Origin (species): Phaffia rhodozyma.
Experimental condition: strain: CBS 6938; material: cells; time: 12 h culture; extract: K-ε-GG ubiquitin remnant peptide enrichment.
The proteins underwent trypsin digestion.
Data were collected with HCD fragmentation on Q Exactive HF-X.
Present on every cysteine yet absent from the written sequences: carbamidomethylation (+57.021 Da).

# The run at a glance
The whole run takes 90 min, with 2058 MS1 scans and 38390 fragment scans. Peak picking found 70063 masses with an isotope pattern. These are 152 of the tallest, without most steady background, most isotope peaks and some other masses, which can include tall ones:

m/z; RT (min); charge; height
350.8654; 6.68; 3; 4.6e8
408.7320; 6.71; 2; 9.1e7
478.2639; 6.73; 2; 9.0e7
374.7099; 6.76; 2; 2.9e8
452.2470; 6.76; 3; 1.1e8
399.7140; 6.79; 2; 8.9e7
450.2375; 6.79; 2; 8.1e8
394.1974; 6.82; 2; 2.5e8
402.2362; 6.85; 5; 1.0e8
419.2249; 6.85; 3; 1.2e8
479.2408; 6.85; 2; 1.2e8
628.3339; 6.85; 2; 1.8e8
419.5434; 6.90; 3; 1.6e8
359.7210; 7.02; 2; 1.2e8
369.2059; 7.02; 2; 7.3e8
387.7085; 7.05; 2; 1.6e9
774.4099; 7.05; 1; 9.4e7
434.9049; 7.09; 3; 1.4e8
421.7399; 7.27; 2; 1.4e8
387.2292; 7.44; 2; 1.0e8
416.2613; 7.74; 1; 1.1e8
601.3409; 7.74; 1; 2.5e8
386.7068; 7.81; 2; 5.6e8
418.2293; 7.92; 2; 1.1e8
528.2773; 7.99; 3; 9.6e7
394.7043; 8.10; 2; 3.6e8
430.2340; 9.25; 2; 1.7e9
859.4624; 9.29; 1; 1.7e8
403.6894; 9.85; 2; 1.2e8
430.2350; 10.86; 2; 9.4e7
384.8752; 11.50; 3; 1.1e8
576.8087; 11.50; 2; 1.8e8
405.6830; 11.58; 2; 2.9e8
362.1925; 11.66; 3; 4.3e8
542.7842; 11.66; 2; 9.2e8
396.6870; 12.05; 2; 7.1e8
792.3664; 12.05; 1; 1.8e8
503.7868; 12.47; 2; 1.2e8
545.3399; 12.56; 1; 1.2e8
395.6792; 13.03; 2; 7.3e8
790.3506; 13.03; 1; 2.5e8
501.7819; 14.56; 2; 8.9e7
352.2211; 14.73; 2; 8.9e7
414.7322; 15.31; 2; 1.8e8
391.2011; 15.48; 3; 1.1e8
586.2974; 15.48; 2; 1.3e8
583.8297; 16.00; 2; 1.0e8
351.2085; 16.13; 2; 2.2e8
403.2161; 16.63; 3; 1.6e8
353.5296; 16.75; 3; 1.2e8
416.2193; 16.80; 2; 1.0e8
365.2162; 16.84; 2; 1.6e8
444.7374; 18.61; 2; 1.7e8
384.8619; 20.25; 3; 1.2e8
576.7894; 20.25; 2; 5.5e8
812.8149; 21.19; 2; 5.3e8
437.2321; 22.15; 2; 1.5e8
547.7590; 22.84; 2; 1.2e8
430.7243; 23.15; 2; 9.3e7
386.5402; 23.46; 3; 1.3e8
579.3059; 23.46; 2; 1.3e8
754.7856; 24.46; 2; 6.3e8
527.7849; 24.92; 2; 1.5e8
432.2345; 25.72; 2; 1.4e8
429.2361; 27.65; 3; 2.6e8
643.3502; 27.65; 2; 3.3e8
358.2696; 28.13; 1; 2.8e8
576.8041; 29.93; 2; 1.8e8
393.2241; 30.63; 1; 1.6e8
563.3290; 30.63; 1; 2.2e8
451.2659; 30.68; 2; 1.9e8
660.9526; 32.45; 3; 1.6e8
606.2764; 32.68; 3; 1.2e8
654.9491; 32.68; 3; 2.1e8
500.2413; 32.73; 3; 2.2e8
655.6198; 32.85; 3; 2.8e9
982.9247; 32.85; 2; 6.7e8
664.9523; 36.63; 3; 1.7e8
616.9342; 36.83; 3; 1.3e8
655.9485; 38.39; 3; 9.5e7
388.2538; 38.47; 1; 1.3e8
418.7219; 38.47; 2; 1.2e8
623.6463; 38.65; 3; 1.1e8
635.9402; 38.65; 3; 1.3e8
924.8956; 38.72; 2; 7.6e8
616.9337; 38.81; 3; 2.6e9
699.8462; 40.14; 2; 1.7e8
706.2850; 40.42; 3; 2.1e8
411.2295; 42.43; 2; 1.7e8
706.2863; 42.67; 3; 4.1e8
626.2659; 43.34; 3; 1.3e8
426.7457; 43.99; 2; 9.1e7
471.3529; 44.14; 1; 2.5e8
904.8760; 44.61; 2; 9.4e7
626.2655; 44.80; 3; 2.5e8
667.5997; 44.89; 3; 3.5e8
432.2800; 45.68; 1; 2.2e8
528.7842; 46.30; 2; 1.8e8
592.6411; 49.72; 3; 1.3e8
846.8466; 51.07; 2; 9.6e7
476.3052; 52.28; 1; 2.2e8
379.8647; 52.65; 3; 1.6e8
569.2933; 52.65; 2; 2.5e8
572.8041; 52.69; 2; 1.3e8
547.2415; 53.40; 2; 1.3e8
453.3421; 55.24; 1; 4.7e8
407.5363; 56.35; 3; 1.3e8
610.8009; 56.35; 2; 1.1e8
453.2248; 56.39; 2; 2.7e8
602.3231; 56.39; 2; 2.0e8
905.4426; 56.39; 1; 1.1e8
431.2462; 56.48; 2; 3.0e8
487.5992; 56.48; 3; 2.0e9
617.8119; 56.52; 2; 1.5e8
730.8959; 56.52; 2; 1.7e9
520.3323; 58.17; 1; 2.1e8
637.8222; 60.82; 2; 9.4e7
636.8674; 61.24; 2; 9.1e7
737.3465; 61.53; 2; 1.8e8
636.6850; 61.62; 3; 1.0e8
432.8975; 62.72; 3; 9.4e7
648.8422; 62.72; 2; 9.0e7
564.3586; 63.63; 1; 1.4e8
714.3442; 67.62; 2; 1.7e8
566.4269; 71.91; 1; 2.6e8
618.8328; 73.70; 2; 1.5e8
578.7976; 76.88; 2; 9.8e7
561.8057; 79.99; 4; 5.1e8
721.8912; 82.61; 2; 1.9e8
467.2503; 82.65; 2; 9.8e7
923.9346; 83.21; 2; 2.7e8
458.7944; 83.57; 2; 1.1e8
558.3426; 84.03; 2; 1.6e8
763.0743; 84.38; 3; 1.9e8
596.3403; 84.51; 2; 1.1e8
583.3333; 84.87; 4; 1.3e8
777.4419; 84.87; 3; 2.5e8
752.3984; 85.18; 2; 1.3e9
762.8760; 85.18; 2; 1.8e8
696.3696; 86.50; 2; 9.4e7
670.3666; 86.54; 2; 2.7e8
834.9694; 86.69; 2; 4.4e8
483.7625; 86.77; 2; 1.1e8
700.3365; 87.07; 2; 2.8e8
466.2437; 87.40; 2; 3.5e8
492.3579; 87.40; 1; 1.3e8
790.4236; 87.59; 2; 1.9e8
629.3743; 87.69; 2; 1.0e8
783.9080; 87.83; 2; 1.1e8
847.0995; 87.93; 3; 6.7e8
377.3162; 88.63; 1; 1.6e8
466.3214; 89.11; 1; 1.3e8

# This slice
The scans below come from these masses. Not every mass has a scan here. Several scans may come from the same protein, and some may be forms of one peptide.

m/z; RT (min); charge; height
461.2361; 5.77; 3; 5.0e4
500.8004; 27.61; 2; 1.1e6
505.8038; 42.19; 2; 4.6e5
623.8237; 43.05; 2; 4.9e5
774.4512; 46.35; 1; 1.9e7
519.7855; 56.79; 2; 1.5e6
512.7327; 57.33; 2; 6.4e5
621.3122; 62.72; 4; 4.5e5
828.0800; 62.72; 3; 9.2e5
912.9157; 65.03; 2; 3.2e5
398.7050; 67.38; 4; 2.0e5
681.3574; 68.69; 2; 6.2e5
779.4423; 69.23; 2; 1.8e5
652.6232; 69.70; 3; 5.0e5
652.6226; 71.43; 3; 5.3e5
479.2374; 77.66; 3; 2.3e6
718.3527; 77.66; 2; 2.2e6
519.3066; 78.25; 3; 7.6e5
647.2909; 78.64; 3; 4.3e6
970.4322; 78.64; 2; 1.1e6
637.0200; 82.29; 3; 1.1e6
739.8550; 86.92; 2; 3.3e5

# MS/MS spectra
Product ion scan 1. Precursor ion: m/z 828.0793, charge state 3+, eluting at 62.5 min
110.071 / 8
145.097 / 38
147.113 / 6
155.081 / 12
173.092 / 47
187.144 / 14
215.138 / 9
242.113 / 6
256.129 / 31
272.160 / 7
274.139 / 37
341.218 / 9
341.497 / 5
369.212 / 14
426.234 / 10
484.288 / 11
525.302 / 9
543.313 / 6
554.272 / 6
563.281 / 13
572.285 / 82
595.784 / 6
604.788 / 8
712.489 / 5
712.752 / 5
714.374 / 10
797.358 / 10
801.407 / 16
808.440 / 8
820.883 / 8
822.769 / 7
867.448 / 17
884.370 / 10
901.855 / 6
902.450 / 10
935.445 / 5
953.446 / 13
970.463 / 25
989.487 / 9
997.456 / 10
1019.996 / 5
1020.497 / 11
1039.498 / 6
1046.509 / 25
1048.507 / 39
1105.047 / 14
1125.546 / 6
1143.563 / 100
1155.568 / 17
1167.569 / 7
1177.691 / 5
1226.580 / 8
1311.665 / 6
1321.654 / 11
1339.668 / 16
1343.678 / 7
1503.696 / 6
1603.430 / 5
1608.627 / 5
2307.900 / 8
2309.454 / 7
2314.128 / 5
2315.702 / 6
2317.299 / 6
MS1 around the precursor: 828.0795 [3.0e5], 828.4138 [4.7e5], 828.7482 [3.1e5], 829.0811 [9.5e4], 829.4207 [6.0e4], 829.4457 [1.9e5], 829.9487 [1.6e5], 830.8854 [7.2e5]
Suggested sequence: TATLGVGLEHCSLPGSTSTESHLK
Confidence in the match: 99%
Protein: Dihydroxyacetone kinase (A0A0F7SRQ6, Phaffia rhodozyma)
Explained peaks: [(110.071, "H immonium"), (145.097, "a2"), (147.113, "y1"), (155.081, "b2-H2O"), (173.092, "b2"), (187.144, "internal-TL-CO"), (215.138, "internal-TL"), (242.113, "internal-PGS"), (256.129, "b3-H2O"), (272.160, "internal-TLG"), (274.139, "b3"), (369.212, "b4-H2O"), (426.234, "b5-H2O"), (484.288, "y4"), (525.302, "b6-H2O"), (543.313, "b6"), (563.281, "y11-H2O++"), (572.285, "y11++"), (604.788, "b12-H2O++"), (714.374, "y6"), (801.407, "y7"), (820.883, "y15++"), (902.450, "y8"), (935.445, "b19++"), (970.463, "y18++"), (989.487, "y9"), (1019.996, "y19++"), (1020.497, "y19++ isotope"), (1039.498, "y20-H2O++"), (1046.509, "y10"), (1048.507, "y20++"), (1105.047, "y21++"), (1125.546, "y11-H2O"), (1143.563, "y11"), (1155.568, "y22++"), (1226.580, "b12"), (1311.665, "a13"), (1321.654, "b13-H2O"), (1339.668, "b13"), (1343.678, "y13"), (1503.696, "y14")]

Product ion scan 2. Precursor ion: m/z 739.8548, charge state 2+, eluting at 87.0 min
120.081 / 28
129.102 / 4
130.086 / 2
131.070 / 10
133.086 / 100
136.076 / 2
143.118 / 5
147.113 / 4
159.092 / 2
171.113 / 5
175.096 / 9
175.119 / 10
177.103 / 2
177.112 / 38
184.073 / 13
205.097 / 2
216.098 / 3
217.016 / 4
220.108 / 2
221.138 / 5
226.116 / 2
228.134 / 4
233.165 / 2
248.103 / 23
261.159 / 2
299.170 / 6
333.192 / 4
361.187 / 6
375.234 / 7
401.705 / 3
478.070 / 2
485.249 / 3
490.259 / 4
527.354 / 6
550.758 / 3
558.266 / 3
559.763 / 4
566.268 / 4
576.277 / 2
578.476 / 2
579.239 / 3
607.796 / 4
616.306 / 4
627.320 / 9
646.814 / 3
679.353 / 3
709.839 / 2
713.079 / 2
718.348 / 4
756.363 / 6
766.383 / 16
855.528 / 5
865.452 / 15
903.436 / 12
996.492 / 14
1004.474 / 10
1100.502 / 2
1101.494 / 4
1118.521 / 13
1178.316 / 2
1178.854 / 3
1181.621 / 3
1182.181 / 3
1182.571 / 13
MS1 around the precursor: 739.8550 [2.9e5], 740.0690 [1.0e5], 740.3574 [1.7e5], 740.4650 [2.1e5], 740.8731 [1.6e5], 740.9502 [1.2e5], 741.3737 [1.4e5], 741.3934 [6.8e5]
Suggested sequence: (+43.01)-GFLNTFEHDSIR
Confidence in the match: 80%
Competing matches: something unlisted - 20%
Protein: quinol--cytochrome-c reductase (A0A0F7SM11, Phaffia rhodozyma), if the peptide is right
Explained peaks: [(120.081, "F immonium"), (175.119, "y1"), (220.108, "a2"), (248.103, "b2"), (333.192, "a3"), (361.187, "b3"), (375.234, "y3"), (490.259, "y4"), (550.758, "y9-H2O++"), (558.266, "b5-H2O"), (559.763, "y9++"), (576.277, "b5"), (607.796, "y10-NH3++"), (616.306, "y10++"), (627.320, "y5"), (756.363, "y6"), (903.436, "y7"), (1004.474, "y8"), (1100.502, "y9-H2O"), (1101.494, "y9-NH3"), (1118.521, "y9")]

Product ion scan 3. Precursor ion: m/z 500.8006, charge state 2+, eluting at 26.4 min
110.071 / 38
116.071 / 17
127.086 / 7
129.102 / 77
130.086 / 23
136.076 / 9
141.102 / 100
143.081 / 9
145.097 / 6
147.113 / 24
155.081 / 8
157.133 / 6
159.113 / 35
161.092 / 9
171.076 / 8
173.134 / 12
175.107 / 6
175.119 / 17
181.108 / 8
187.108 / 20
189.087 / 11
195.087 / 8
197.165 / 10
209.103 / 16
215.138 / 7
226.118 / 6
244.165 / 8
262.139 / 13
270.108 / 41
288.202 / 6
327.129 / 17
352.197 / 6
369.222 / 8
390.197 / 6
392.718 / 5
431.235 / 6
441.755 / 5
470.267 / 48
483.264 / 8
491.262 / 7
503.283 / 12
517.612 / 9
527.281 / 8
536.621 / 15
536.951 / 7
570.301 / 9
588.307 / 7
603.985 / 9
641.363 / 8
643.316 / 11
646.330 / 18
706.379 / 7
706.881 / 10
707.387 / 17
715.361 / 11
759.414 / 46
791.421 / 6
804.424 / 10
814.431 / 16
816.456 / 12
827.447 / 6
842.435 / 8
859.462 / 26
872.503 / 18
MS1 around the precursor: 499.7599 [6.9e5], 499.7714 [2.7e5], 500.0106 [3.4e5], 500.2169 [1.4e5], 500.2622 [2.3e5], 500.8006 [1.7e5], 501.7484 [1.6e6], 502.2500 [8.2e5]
Suggested sequence: KILYNPPR
Confidence in the match: 90%
Protein: quinol--cytochrome-c reductase (A0A0F7SM11, Phaffia rhodozyma)
Explained peaks: [(136.076, "Y immonium"), (175.119, "y1"), (352.197, "y3-NH3"), (369.222, "y3"), (483.264, "y4"), (646.330, "y5"), (759.414, "y6"), (872.503, "y7")]

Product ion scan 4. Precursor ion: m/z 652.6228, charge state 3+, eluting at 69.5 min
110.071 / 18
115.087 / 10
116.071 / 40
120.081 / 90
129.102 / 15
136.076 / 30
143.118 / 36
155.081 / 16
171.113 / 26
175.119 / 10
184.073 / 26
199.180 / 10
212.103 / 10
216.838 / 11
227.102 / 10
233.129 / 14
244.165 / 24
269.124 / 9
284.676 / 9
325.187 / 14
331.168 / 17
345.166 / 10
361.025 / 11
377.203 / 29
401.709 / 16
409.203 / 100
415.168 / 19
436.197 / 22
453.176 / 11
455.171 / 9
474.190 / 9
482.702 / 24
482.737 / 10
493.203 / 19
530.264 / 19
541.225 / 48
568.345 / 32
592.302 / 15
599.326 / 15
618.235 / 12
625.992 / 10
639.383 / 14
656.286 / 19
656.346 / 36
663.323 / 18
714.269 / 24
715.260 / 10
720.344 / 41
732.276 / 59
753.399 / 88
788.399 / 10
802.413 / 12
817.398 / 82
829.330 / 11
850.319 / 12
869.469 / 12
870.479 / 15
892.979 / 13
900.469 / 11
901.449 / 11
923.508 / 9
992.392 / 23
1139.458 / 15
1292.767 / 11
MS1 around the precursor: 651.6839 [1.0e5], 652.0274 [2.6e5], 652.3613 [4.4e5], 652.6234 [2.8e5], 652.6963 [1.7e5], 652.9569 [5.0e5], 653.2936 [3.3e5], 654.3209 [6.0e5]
Suggested sequence: EGMHYNPYFPGGGIGM(+15.99)GR
Confidence in the match: 99%
Protein: quinol--cytochrome-c reductase (A0A0F7SM11, Phaffia rhodozyma)
Explained peaks: [(110.071, "H immonium"), (120.081, "F immonium"), (136.076, "Y immonium"), (143.118, "internal-GI-CO"), (155.081, "internal-PG"), (171.113, "internal-GI"), (175.119, "y1"), (212.103, "internal-NP"), (269.124, "internal-PGGG"), (377.203, "y9-CH4SO++"), (409.203, "y9++"), (415.168, "b7++"), (436.197, "y4"), (455.171, "b4"), (482.737, "y10++"), (599.326, "y7-CH4SO"), (618.235, "b5"), (656.346, "y8-CH4SO"), (663.323, "y7"), (714.269, "b6-H2O"), (720.344, "y8"), (732.276, "b6"), (753.399, "y9-CH4SO"), (817.398, "y9"), (829.330, "b7"), (900.469, "y10-CH4SO"), (992.392, "b8"), (1139.458, "b9")]

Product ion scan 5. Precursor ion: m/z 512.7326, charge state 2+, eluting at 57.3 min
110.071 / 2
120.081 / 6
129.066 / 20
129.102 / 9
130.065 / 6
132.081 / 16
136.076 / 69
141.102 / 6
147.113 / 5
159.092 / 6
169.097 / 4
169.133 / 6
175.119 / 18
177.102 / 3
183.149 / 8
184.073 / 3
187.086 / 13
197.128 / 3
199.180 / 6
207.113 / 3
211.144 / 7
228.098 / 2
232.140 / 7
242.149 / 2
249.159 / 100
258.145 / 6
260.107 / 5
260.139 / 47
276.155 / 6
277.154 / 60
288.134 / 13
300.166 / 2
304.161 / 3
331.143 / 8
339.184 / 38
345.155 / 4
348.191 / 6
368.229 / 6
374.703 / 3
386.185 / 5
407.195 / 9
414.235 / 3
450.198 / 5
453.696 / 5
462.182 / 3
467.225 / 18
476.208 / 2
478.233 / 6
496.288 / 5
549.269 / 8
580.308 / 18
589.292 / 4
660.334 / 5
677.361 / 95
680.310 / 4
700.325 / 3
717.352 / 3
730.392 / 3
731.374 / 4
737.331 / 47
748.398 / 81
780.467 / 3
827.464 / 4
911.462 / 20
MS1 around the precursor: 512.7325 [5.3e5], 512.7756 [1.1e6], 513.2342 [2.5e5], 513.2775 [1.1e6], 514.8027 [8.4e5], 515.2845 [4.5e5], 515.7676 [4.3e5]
Suggested sequence: TWGMAAMEK
Confidence in the match: 99%
Protein: Uncharacterized conserved protein (A0A0F7SHX7, Phaffia rhodozyma)
Explained peaks: [(129.102, "y1-H2O"), (147.113, "y1"), (159.092, "W immonium"), (258.145, "y2-H2O"), (260.139, "a2"), (276.155, "y2"), (288.134, "b2"), (345.155, "b3"), (407.195, "y3"), (453.696, "y8-NH3++"), (478.233, "y4"), (549.269, "y5"), (680.310, "y6"), (737.331, "y7")]
Probable co-eluting peptide: LYAPLYER [z=2] - y1 175.119, b2 277.154, y2 304.161, b3 348.191, y3 467.225, y4 580.308, y5 677.361, y6 748.398, y7 911.462

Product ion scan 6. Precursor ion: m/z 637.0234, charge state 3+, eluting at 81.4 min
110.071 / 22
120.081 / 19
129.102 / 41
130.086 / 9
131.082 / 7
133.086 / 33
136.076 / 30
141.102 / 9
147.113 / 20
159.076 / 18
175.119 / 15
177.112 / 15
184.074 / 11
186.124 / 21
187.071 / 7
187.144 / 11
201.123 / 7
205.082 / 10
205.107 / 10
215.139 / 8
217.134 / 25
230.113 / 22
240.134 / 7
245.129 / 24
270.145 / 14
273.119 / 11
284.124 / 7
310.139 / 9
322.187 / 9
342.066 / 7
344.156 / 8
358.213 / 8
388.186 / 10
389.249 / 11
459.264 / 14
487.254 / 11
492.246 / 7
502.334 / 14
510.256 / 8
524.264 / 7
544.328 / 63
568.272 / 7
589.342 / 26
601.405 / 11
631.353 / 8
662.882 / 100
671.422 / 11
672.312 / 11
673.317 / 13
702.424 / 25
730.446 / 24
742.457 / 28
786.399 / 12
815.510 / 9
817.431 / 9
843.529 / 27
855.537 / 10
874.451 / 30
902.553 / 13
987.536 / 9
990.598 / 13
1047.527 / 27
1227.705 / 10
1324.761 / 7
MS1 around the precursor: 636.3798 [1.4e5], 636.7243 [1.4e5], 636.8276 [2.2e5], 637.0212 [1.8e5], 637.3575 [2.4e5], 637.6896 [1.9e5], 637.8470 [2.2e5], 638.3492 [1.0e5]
Suggested sequence: ASNAGALPPDLSLITK(+114.04)AR
Confidence in the match: 99%
Protein: quinol--cytochrome-c reductase (A0A0F7SM11, Phaffia rhodozyma)
Explained peaks: [(131.082, "a2"), (159.076, "b2"), (175.119, "y1"), (273.119, "b3"), (310.139, "internal-PPD"), (344.156, "b4"), (510.256, "internal-PPDLS"), (568.272, "b7-NH3"), (589.342, "y4"), (662.882, "y11++"), (702.424, "y5"), (815.510, "y6"), (1227.705, "y10"), (1324.761, "y11")]

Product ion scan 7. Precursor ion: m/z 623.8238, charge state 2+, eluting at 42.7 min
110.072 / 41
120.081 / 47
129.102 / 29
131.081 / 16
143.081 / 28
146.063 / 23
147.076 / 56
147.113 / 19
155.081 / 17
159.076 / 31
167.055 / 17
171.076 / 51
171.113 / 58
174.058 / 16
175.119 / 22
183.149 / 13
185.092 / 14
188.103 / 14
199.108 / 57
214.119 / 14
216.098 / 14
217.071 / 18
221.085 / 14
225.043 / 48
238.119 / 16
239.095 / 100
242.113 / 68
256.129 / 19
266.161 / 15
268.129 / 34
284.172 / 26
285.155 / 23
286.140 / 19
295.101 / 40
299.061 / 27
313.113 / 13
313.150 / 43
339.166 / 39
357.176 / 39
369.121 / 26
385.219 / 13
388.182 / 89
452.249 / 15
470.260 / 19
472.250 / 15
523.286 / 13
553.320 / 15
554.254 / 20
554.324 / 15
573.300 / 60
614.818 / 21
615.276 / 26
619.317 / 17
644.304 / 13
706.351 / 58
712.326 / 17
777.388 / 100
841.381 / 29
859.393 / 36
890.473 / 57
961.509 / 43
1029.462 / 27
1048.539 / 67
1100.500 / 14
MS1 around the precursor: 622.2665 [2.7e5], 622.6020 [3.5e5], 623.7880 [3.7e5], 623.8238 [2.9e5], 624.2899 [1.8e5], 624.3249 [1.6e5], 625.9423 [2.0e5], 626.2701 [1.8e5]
Suggested sequence: TPSALASFSTHK
Confidence in the match: 99%
Protein: Uncharacterized conserved protein (A0A0F7SHX7, Phaffia rhodozyma)
Explained peaks: [(110.072, "H immonium"), (120.081, "F immonium"), (129.102, "y1-H2O"), (131.081, "internal-SA-CO"), (147.113, "y1"), (159.076, "internal-SA"), (171.113, "a2"), (185.092, "internal-PS"), (199.108, "b2"), (238.119, "internal-PSA-H2O"), (256.129, "internal-PSA"), (266.161, "y2-H2O"), (268.129, "b3-H2O"), (284.172, "y2"), (286.140, "b3"), (339.166, "b4-H2O"), (357.176, "b4"), (385.219, "y3"), (452.249, "b5-H2O"), (470.260, "b5"), (472.250, "y4"), (523.286, "b6-H2O"), (573.300, "y11++"), (614.818, "precursor-H2O++"), (619.317, "y5"), (706.351, "y6"), (777.388, "y7"), (890.473, "y8"), (961.509, "y9"), (1048.539, "y10")]

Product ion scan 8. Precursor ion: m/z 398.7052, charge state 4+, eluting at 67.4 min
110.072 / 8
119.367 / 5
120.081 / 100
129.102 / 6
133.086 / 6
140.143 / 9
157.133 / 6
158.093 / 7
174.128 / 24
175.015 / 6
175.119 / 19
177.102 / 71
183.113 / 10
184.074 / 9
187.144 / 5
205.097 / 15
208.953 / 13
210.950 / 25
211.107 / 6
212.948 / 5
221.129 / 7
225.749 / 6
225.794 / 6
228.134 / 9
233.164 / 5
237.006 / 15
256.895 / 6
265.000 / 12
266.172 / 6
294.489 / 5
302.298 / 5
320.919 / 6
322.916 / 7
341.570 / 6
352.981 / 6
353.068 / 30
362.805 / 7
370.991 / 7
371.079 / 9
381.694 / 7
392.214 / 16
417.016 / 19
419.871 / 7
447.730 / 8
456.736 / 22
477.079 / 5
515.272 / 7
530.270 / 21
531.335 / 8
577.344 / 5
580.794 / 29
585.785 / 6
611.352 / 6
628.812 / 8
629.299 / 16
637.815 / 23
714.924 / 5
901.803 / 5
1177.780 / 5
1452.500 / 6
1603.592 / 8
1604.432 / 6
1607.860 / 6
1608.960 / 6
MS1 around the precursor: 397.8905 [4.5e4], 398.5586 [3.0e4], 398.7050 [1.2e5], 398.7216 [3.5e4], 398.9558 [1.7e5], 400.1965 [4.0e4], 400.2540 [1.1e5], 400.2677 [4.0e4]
Suggested sequence: GFLNTFEHDSIRR
Confidence in the match: 99%
Protein: quinol--cytochrome-c reductase (A0A0F7SM11, Phaffia rhodozyma)
Explained peaks: [(110.072, "H immonium"), (120.081, "F immonium"), (158.093, "y1-NH3"), (175.119, "y1"), (177.102, "a2"), (205.097, "b2"), (228.134, "internal-LN"), (266.172, "y4++"), (392.214, "y6++"), (447.730, "y7-H2O++"), (456.736, "y7++"), (530.270, "y8++"), (531.335, "y4"), (580.794, "y9++"), (628.812, "y10-H2O++"), (629.299, "y10-NH3++"), (637.815, "y10++")]

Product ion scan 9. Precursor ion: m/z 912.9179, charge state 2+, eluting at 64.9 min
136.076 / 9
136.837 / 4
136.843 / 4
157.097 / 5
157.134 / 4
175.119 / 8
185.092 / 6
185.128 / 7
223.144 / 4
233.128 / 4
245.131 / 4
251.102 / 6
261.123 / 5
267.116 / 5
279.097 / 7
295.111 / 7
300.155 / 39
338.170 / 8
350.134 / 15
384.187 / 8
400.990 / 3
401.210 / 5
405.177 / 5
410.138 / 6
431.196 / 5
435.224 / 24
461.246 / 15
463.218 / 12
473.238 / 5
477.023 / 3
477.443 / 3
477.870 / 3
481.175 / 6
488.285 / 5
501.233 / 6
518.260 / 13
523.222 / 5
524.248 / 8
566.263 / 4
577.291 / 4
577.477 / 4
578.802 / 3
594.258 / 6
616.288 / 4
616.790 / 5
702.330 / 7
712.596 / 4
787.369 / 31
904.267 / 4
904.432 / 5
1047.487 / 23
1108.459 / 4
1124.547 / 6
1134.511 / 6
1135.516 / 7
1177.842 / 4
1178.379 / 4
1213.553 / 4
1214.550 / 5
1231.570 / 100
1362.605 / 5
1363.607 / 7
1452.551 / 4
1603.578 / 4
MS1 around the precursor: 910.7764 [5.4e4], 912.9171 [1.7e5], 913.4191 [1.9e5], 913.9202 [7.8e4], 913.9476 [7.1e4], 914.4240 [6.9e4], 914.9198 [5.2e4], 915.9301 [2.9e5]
Suggested sequence: LADYMPSPYPNDQASR
Confidence in the match: 99%
Protein: quinol--cytochrome-c reductase (A0A0F7SM11, Phaffia rhodozyma)
Explained peaks: [(136.076, "Y immonium"), (157.097, "internal-PS-CO"), (157.134, "a2"), (175.119, "y1"), (185.092, "internal-PS"), (185.128, "b2"), (233.128, "internal-PY-CO"), (251.102, "internal-DY-CO"), (261.123, "internal-PY"), (267.116, "internal-YM-CO"), (279.097, "internal-DY"), (295.111, "internal-YM"), (300.155, "b3"), (350.134, "internal-ADY"), (410.138, "internal-DYM"), (435.224, "a4"), (461.246, "y4"), (463.218, "b4"), (481.175, "internal-ADYM"), (524.248, "y9++"), (566.263, "a5"), (594.258, "b5"), (616.288, "y11++"), (616.790, "y11++ isotope"), (787.369, "y7"), (1047.487, "y9"), (1134.511, "y10"), (1135.516, "b10"), (1213.553, "y11-H2O"), (1214.550, "y11-NH3"), (1231.570, "y11"), (1362.605, "y12"), (1363.607, "y12 isotope")]

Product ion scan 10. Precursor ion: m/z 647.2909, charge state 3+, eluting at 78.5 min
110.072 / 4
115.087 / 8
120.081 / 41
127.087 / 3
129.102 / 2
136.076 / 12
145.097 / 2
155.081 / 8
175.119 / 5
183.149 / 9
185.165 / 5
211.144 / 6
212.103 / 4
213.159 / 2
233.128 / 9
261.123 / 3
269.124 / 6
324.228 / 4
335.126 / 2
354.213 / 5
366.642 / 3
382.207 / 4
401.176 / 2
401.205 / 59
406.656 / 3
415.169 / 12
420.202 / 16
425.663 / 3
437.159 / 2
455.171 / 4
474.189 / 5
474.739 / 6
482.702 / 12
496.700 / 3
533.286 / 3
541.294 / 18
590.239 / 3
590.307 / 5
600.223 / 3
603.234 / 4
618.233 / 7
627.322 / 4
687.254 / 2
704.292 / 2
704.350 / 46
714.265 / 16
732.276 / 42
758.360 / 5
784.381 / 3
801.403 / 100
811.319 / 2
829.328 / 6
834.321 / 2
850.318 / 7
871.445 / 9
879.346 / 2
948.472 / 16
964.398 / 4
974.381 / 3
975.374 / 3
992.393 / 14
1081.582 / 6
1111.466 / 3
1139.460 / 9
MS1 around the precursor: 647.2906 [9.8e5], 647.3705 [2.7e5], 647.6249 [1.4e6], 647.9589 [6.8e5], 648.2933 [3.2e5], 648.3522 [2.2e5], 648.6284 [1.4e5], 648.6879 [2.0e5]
Compared with scan 4, this peptide measures about 16.00 Da lighter. Recurring here: scan 4's b4, b5, b6, b7, b7++, b8, b9 and y1. Moved by the same mass, divided by the ion's charge: that scan's y4 to 420.202, y8 to 704.350, y9 to 801.403, y9++ to 401.205, y10++ to 474.739.
Suggested sequence: EGMHYNPYFPGGGIGMGR
Confidence in the match: 99%
Protein: quinol--cytochrome-c reductase (A0A0F7SM11, Phaffia rhodozyma)
Explained peaks: [(110.072, "H immonium"), (120.081, "F immonium"), (127.087, "internal-PG-CO"), (136.076, "Y immonium"), (155.081, "internal-PG"), (175.119, "y1"), (212.103, "internal-NP"), (233.128, "internal-PY-CO"), (261.123, "internal-PY"), (269.124, "internal-PGGG"), (366.642, "b6++"), (382.207, "internal-PGGGI"), (401.205, "y9++"), (406.656, "b7-NH3++"), (415.169, "b7++"), (420.202, "y4"), (437.159, "b4-H2O"), (455.171, "b4"), (474.739, "y10++"), (496.700, "b8++"), (533.286, "y5"), (590.239, "a5"), (590.307, "y6"), (600.223, "b5-H2O"), (618.233, "b5"), (704.292, "b13++"), (704.350, "y8"), (714.265, "b6-H2O"), (732.276, "b6"), (784.381, "y9-NH3"), (801.403, "y9"), (811.319, "b7-H2O"), (829.328, "b7"), (948.472, "y10"), (964.398, "a8"), (974.381, "b8-H2O"), (975.374, "b8-NH3"), (992.393, "b8"), (1111.466, "a9"), (1139.460, "b9")]

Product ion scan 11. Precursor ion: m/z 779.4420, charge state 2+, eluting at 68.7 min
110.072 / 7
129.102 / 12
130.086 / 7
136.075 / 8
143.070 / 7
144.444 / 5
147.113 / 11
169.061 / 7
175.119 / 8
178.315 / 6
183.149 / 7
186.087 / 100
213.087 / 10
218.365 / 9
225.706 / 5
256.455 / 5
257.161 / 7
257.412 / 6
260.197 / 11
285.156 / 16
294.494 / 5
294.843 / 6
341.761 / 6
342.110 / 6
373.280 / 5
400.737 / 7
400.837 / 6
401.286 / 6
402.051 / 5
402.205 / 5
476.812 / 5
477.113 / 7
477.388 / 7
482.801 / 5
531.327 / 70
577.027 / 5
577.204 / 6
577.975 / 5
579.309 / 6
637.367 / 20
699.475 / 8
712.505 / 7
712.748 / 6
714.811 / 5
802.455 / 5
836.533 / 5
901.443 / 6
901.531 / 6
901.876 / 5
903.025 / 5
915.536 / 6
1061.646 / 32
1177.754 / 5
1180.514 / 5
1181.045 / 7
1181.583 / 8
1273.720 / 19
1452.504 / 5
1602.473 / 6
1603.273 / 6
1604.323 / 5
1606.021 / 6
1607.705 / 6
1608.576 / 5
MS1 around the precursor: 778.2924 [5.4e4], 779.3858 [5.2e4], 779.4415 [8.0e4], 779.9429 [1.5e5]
Suggested sequence: ANVPDPGAHGVGILLK
Confidence in the match: 99%
Protein: Dihydroxyacetone kinase (A0A0F7SRQ6, Phaffia rhodozyma)
Explained peaks: [(110.072, "H immonium"), (129.102, "y1-H2O"), (130.086, "y1-NH3"), (147.113, "y1"), (169.061, "b2-NH3"), (186.087, "b2"), (213.087, "internal-PD"), (257.161, "a3"), (260.197, "y2"), (285.156, "b3"), (373.280, "y3"), (482.801, "y10++"), (531.327, "y11++"), (637.367, "y13++"), (699.475, "y7"), (836.533, "y8"), (1061.646, "y11"), (1273.720, "y13")]

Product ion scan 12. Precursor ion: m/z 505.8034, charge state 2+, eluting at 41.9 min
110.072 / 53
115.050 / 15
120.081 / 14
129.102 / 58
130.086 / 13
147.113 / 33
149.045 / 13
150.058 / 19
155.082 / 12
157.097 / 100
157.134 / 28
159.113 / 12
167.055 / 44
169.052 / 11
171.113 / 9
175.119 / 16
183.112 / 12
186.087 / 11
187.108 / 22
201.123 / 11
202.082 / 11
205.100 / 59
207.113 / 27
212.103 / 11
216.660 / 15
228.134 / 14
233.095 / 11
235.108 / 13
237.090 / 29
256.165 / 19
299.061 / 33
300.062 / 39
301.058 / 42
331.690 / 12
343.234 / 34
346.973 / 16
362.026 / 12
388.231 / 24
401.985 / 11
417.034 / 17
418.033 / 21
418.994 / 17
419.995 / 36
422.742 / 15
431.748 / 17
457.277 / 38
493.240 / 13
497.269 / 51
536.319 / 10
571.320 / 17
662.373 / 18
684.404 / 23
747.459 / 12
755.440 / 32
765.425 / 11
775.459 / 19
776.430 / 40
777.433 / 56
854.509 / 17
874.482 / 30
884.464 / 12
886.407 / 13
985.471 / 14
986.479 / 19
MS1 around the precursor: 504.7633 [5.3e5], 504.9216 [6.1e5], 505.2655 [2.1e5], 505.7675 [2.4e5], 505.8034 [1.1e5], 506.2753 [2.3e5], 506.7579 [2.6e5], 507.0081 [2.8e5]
Suggested sequence: GVVALNPNVK
Confidence in the match: 99%
Protein: Dihydroxyacetone kinase (A0A0F7SRQ6, Phaffia rhodozyma)
Explained peaks: [(129.102, "a2"), (130.086, "y1-NH3"), (147.113, "y1"), (157.097, "b2"), (256.165, "b3"), (457.277, "y4"), (536.319, "b6-H2O"), (571.320, "y5"), (684.404, "y6"), (755.440, "y7"), (765.425, "b8"), (854.509, "y8")]

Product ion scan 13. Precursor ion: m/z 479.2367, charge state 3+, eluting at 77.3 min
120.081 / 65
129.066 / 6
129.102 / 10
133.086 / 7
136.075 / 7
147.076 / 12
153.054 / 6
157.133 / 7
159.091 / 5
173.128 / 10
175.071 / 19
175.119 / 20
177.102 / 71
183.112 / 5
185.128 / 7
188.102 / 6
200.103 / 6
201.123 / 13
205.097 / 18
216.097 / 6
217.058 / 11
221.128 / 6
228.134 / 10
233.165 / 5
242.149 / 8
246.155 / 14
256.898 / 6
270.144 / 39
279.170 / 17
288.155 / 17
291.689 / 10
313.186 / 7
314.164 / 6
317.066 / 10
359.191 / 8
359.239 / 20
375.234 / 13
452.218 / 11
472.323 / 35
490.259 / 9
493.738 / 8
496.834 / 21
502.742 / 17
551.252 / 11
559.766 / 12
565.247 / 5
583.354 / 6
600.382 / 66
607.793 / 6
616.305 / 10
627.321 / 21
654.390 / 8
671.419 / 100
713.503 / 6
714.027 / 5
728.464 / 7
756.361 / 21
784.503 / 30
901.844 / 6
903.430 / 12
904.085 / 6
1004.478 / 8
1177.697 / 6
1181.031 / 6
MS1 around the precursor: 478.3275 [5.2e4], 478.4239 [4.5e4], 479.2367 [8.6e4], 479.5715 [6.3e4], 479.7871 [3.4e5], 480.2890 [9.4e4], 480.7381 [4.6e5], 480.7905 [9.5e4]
Relative to scan 8, this peptide measures about 156.10 Da lighter. The peaks in common include scan 8's b2 and y1. Shifted by that mass, divided by the ion's charge: scan 8's y4 to 375.234 (y3 here), y6++ to 314.164 (y5++ here), y8++ to 452.218 (y7++ here), y9++ to 502.742 (y8++ here), y10++ to 559.766 (y9++ here).
Suggested sequence: GFLNTFEHDSIR
Confidence in the match: 99%
Protein: quinol--cytochrome-c reductase (A0A0F7SM11, Phaffia rhodozyma)
Explained peaks: [(120.081, "F immonium"), (175.119, "y1"), (177.102, "a2"), (205.097, "b2"), (314.164, "y5++"), (375.234, "y3"), (452.218, "y7++"), (490.259, "y4"), (493.738, "y8-H2O++"), (502.742, "y8++"), (551.252, "y9-NH3++"), (559.766, "y9++"), (607.793, "y10-NH3++"), (616.305, "y10++"), (627.321, "y5"), (756.361, "y6"), (903.430, "y7"), (1004.478, "y8")]

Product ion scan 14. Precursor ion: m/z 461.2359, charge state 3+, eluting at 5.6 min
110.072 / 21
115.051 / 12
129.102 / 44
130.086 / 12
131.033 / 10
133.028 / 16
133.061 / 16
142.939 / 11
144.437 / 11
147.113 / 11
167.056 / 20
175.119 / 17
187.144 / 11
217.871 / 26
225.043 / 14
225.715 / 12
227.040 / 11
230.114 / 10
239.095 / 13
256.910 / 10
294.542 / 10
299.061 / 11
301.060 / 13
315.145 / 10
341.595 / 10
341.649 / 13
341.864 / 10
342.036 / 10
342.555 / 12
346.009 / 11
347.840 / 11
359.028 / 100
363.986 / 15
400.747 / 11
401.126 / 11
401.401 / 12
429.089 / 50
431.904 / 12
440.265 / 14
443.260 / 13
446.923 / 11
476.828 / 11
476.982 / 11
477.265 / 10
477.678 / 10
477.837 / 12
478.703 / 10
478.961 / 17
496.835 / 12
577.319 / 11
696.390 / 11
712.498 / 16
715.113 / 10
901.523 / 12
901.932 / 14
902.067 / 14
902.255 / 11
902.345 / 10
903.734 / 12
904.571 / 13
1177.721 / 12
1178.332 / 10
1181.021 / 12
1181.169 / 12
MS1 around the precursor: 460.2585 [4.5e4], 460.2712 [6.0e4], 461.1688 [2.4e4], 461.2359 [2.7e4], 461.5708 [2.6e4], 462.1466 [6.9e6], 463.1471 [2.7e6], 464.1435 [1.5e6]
Suggested sequence: none found

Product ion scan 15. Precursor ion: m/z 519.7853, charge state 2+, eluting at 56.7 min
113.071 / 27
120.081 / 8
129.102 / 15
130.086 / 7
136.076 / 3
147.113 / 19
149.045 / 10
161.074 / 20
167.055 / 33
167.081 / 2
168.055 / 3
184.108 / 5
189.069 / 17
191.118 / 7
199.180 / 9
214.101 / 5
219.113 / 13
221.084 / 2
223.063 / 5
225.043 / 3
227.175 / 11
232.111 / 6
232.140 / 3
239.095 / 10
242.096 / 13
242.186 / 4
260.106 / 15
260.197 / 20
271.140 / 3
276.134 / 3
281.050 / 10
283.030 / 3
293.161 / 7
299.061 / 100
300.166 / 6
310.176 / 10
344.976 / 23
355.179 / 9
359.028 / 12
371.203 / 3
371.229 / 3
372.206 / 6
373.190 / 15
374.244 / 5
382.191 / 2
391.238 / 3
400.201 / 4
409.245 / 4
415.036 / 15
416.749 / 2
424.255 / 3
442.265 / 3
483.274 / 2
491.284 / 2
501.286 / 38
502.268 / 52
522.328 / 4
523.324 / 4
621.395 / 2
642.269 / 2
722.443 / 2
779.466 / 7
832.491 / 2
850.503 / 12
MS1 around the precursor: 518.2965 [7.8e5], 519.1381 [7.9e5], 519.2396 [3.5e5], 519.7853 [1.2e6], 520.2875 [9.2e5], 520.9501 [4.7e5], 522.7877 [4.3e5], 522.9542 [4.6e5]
Suggested sequence: GMAGTVLVYK
Confidence in the match: 99%
Protein: Dihydroxyacetone kinase (A0A0F7SRQ6, Phaffia rhodozyma)
Explained peaks: [(129.102, "y1-H2O"), (130.086, "y1-NH3"), (136.076, "Y immonium"), (147.113, "y1"), (161.074, "a2"), (189.069, "b2"), (232.111, "a3"), (242.096, "b3-H2O"), (260.106, "b3"), (310.176, "y2"), (371.229, "internal-GTVL"), (409.245, "y3"), (416.749, "y8-H2O++"), (522.328, "y4"), (621.395, "y5"), (722.443, "y6"), (779.466, "y7"), (832.491, "y8-H2O"), (850.503, "y8")]

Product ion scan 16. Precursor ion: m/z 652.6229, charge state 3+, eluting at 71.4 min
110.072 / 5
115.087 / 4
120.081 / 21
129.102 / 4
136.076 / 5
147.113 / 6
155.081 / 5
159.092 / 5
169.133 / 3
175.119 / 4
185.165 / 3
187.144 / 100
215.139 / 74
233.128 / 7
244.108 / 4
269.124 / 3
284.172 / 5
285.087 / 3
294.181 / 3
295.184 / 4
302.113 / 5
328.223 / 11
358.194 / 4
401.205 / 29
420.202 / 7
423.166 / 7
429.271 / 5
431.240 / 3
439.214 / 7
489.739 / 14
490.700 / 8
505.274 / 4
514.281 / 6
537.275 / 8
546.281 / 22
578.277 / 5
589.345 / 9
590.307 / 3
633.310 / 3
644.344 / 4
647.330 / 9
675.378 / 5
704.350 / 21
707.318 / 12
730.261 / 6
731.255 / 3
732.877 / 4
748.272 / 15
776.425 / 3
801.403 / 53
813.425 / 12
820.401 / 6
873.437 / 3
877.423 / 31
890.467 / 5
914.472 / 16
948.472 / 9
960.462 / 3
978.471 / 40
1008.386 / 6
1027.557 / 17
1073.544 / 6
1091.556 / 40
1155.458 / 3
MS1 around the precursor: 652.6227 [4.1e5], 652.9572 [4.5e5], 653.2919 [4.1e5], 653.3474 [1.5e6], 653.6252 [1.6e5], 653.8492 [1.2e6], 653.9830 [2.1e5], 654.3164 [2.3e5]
Against scan 10, the neutral mass is about 16.00 Da heavier. Recurring here: that scan's y1, y4, y6, y8, y9, y9++ and y10. Moved by the same mass, divided by the ion's charge: scan 10's b6 to 748.272, b7++ to 423.166, b8 to 1008.386, b9 to 1155.458.
Suggested sequence: EGM(+15.99)HYNPYFPGGGIGMGR
Confidence in the match: 99%
Protein: quinol--cytochrome-c reductase (A0A0F7SM11, Phaffia rhodozyma)
Explained peaks: [(110.072, "H immonium"), (120.081, "F immonium"), (136.076, "Y immonium"), (175.119, "y1"), (269.124, "internal-PGGG"), (401.205, "y9++"), (420.202, "y4"), (423.166, "b7++"), (590.307, "y6"), (647.330, "y7"), (704.350, "y8"), (730.261, "b6-H2O"), (748.272, "b6"), (801.403, "y9"), (948.472, "y10"), (1008.386, "b8"), (1155.458, "b9")]

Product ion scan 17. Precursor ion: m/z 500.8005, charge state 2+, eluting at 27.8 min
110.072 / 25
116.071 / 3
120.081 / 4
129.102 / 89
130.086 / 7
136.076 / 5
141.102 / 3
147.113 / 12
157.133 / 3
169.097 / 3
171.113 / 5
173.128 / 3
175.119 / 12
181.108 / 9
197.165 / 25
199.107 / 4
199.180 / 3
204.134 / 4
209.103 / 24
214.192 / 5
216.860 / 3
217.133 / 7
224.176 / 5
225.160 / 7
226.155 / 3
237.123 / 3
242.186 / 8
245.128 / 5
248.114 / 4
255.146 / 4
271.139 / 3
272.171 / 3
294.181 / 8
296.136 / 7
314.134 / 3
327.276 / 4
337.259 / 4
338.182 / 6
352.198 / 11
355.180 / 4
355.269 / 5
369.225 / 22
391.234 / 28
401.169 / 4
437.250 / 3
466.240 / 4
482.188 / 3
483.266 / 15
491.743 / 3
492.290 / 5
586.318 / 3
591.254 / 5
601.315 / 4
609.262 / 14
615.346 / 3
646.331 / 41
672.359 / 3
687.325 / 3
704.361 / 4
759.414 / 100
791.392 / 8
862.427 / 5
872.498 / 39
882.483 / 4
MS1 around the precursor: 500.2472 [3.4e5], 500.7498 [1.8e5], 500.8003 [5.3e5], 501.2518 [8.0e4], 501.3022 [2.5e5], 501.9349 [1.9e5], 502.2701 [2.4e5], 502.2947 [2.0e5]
The same precursor as scan 3. Recurring here: scan 3's y1, y3, y4, y5, y6 and y7.
Suggested sequence: KILYNPPR
Confidence in the match: 99%
Protein: quinol--cytochrome-c reductase (A0A0F7SM11, Phaffia rhodozyma)
Explained peaks: [(136.076, "Y immonium"), (175.119, "y1"), (214.192, "a2"), (224.176, "b2-H2O"), (225.160, "b2-NH3"), (242.186, "b2"), (255.146, "y2-NH3"), (272.171, "y2"), (327.276, "a3"), (337.259, "b3-H2O"), (352.198, "y3-NH3"), (355.269, "b3"), (369.225, "y3"), (466.240, "y4-NH3"), (483.266, "y4"), (492.290, "precursor-NH3++"), (615.346, "b5-NH3"), (646.331, "y5"), (759.414, "y6"), (872.498, "y7")]
Probable co-eluting peptide: HASPTDPFK [z=2] - y1 147.113, b2 209.103, y2 294.181, b3 296.136, y3 391.234, b6 609.262, y6 704.361, y7 791.392, y8 862.427

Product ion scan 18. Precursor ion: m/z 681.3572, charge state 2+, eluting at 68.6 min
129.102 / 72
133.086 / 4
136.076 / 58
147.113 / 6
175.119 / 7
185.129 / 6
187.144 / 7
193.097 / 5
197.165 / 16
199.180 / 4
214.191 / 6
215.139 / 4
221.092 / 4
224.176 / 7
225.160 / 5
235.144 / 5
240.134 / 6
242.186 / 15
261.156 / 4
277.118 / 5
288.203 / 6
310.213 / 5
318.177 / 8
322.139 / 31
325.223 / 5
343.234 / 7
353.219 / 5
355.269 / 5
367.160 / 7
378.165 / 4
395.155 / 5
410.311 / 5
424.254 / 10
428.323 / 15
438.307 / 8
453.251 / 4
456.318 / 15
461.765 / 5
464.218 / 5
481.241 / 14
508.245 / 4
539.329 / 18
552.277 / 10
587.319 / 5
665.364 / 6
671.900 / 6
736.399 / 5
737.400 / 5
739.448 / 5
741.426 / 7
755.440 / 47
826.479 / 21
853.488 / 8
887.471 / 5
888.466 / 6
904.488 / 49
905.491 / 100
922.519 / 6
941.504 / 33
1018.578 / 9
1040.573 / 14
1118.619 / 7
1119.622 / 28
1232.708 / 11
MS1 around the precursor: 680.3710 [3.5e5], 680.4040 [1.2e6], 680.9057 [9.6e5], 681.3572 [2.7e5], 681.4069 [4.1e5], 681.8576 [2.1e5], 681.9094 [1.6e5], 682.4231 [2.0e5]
Suggested sequence: TGYVDAPAGIEIR
Confidence in the match: 99%
Protein: quinol--cytochrome-c reductase (A0A0F7SM11, Phaffia rhodozyma)
Explained peaks: [(136.076, "Y immonium"), (175.119, "y1"), (240.134, "internal-APA"), (288.203, "y2"), (322.139, "b3"), (378.165, "internal-YVD"), (755.440, "y7"), (826.479, "y8"), (941.504, "y9"), (1040.573, "y10")]

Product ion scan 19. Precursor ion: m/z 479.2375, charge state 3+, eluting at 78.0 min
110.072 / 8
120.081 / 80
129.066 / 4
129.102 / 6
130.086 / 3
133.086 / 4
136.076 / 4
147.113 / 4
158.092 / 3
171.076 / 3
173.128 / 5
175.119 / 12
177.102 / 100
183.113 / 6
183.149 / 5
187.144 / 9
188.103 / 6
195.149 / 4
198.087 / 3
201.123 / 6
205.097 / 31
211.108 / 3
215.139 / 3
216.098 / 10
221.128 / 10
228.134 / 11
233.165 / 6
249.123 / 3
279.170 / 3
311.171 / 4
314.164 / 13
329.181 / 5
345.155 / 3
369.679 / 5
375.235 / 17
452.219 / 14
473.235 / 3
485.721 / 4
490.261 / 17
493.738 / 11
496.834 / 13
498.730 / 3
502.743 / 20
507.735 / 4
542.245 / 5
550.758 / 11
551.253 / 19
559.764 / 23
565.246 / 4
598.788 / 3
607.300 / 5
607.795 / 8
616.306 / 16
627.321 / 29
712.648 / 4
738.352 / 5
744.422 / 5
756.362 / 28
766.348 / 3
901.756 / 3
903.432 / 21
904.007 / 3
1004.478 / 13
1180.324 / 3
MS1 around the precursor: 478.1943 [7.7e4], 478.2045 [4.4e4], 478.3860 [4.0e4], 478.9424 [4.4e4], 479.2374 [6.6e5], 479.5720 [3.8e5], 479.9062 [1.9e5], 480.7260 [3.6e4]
Same precursor as scan 13. Recurring here: that scan's y5++, y6, y7, y7++, y8, y8++, y9++ and y10++.
Suggested sequence: GFLNTFEHDSIR
Confidence in the match: 99%
Protein: quinol--cytochrome-c reductase (A0A0F7SM11, Phaffia rhodozyma)
Explained peaks: [(110.072, "H immonium"), (120.081, "F immonium"), (158.092, "y1-NH3"), (173.128, "internal-SI-CO"), (175.119, "y1"), (177.102, "a2"), (183.113, "internal-SI-H2O"), (188.103, "internal-NT-CO"), (198.087, "internal-NT-H2O"), (201.123, "internal-SI"), (205.097, "b2"), (216.098, "internal-NT"), (221.128, "internal-TF-CO"), (228.134, "internal-LN"), (249.123, "internal-TF"), (311.171, "internal-LNT-H2O"), (314.164, "y5++"), (329.181, "internal-LNT"), (369.679, "y6-H2O++"), (375.235, "y3"), (452.219, "y7++"), (473.235, "precursor-H2O+++"), (490.261, "y4"), (493.738, "y8-H2O++"), (502.743, "y8++"), (550.758, "y9-H2O++"), (551.253, "y9-NH3++"), (559.764, "y9++"), (607.300, "y10-H2O++"), (607.795, "y10-NH3++"), (616.306, "y10++"), (627.321, "y5"), (738.352, "y6-H2O"), (756.362, "y6"), (903.432, "y7"), (1004.478, "y8")]

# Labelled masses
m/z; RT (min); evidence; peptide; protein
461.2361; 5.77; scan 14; not assigned; -
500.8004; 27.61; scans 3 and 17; KILYNPPR; quinol--cytochrome-c reductase (A0A0F7SM11)
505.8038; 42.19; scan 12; GVVALNPNVK; Dihydroxyacetone kinase (A0A0F7SRQ6)
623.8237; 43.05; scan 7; TPSALASFSTHK; Uncharacterized conserved protein (A0A0F7SHX7)
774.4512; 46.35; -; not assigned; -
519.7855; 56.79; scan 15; GMAGTVLVYK; Dihydroxyacetone kinase (A0A0F7SRQ6)
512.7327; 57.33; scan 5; TWGMAAMEK; Uncharacterized conserved protein (A0A0F7SHX7)
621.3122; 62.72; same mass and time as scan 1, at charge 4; TATLGVGLEHCSLPGSTSTESHLK; Dihydroxyacetone kinase (A0A0F7SRQ6)
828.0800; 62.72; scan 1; TATLGVGLEHCSLPGSTSTESHLK; Dihydroxyacetone kinase (A0A0F7SRQ6)
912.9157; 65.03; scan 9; LADYMPSPYPNDQASR; quinol--cytochrome-c reductase (A0A0F7SM11)
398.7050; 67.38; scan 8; GFLNTFEHDSIRR; quinol--cytochrome-c reductase (A0A0F7SM11)
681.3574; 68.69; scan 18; TGYVDAPAGIEIR; quinol--cytochrome-c reductase (A0A0F7SM11)
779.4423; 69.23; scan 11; ANVPDPGAHGVGILLK; Dihydroxyacetone kinase (A0A0F7SRQ6)
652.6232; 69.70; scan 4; EGMHYNPYFPGGGIGM(+15.99)GR; quinol--cytochrome-c reductase (A0A0F7SM11)
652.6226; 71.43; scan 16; EGM(+15.99)HYNPYFPGGGIGMGR; quinol--cytochrome-c reductase (A0A0F7SM11)
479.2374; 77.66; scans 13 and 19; GFLNTFEHDSIR; quinol--cytochrome-c reductase (A0A0F7SM11)
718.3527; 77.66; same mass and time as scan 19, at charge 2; GFLNTFEHDSIR; quinol--cytochrome-c reductase (A0A0F7SM11)
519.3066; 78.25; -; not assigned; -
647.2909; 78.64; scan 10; EGMHYNPYFPGGGIGMGR; quinol--cytochrome-c reductase (A0A0F7SM11)
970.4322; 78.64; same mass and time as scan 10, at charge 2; EGMHYNPYFPGGGIGMGR; quinol--cytochrome-c reductase (A0A0F7SM11)
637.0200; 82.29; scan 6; ASNAGALPPDLSLITK(+114.04)AR; quinol--cytochrome-c reductase (A0A0F7SM11)
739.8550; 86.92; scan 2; (+43.01)-GFLNTFEHDSIR (uncertain); quinol--cytochrome-c reductase (A0A0F7SM11), if the peptide is right

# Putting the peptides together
- Scans 1, 11, 12 and 15: 4 peptides of Dihydroxyacetone kinase (A0A0F7SRQ6, Phaffia rhodozyma). These scans cover residues 21-30, 153-162, 188-211 and 572-587 of its 595 residues.
- Scans 3, 4, 6, 8, 9, 10, 13, 16, 17, 18 and 19: 7 peptides of quinol--cytochrome-c reductase (A0A0F7SM11, Phaffia rhodozyma). These scans cover residues 90-102, 161-194, 206-236 and 308-315 of its 318 residues. Scan 2 may belong here too.
- Scans 5 and 7: 2 peptides of Uncharacterized conserved protein (A0A0F7SHX7, Phaffia rhodozyma). These scans cover residues 38-46 and 189-200 of its 540 residues.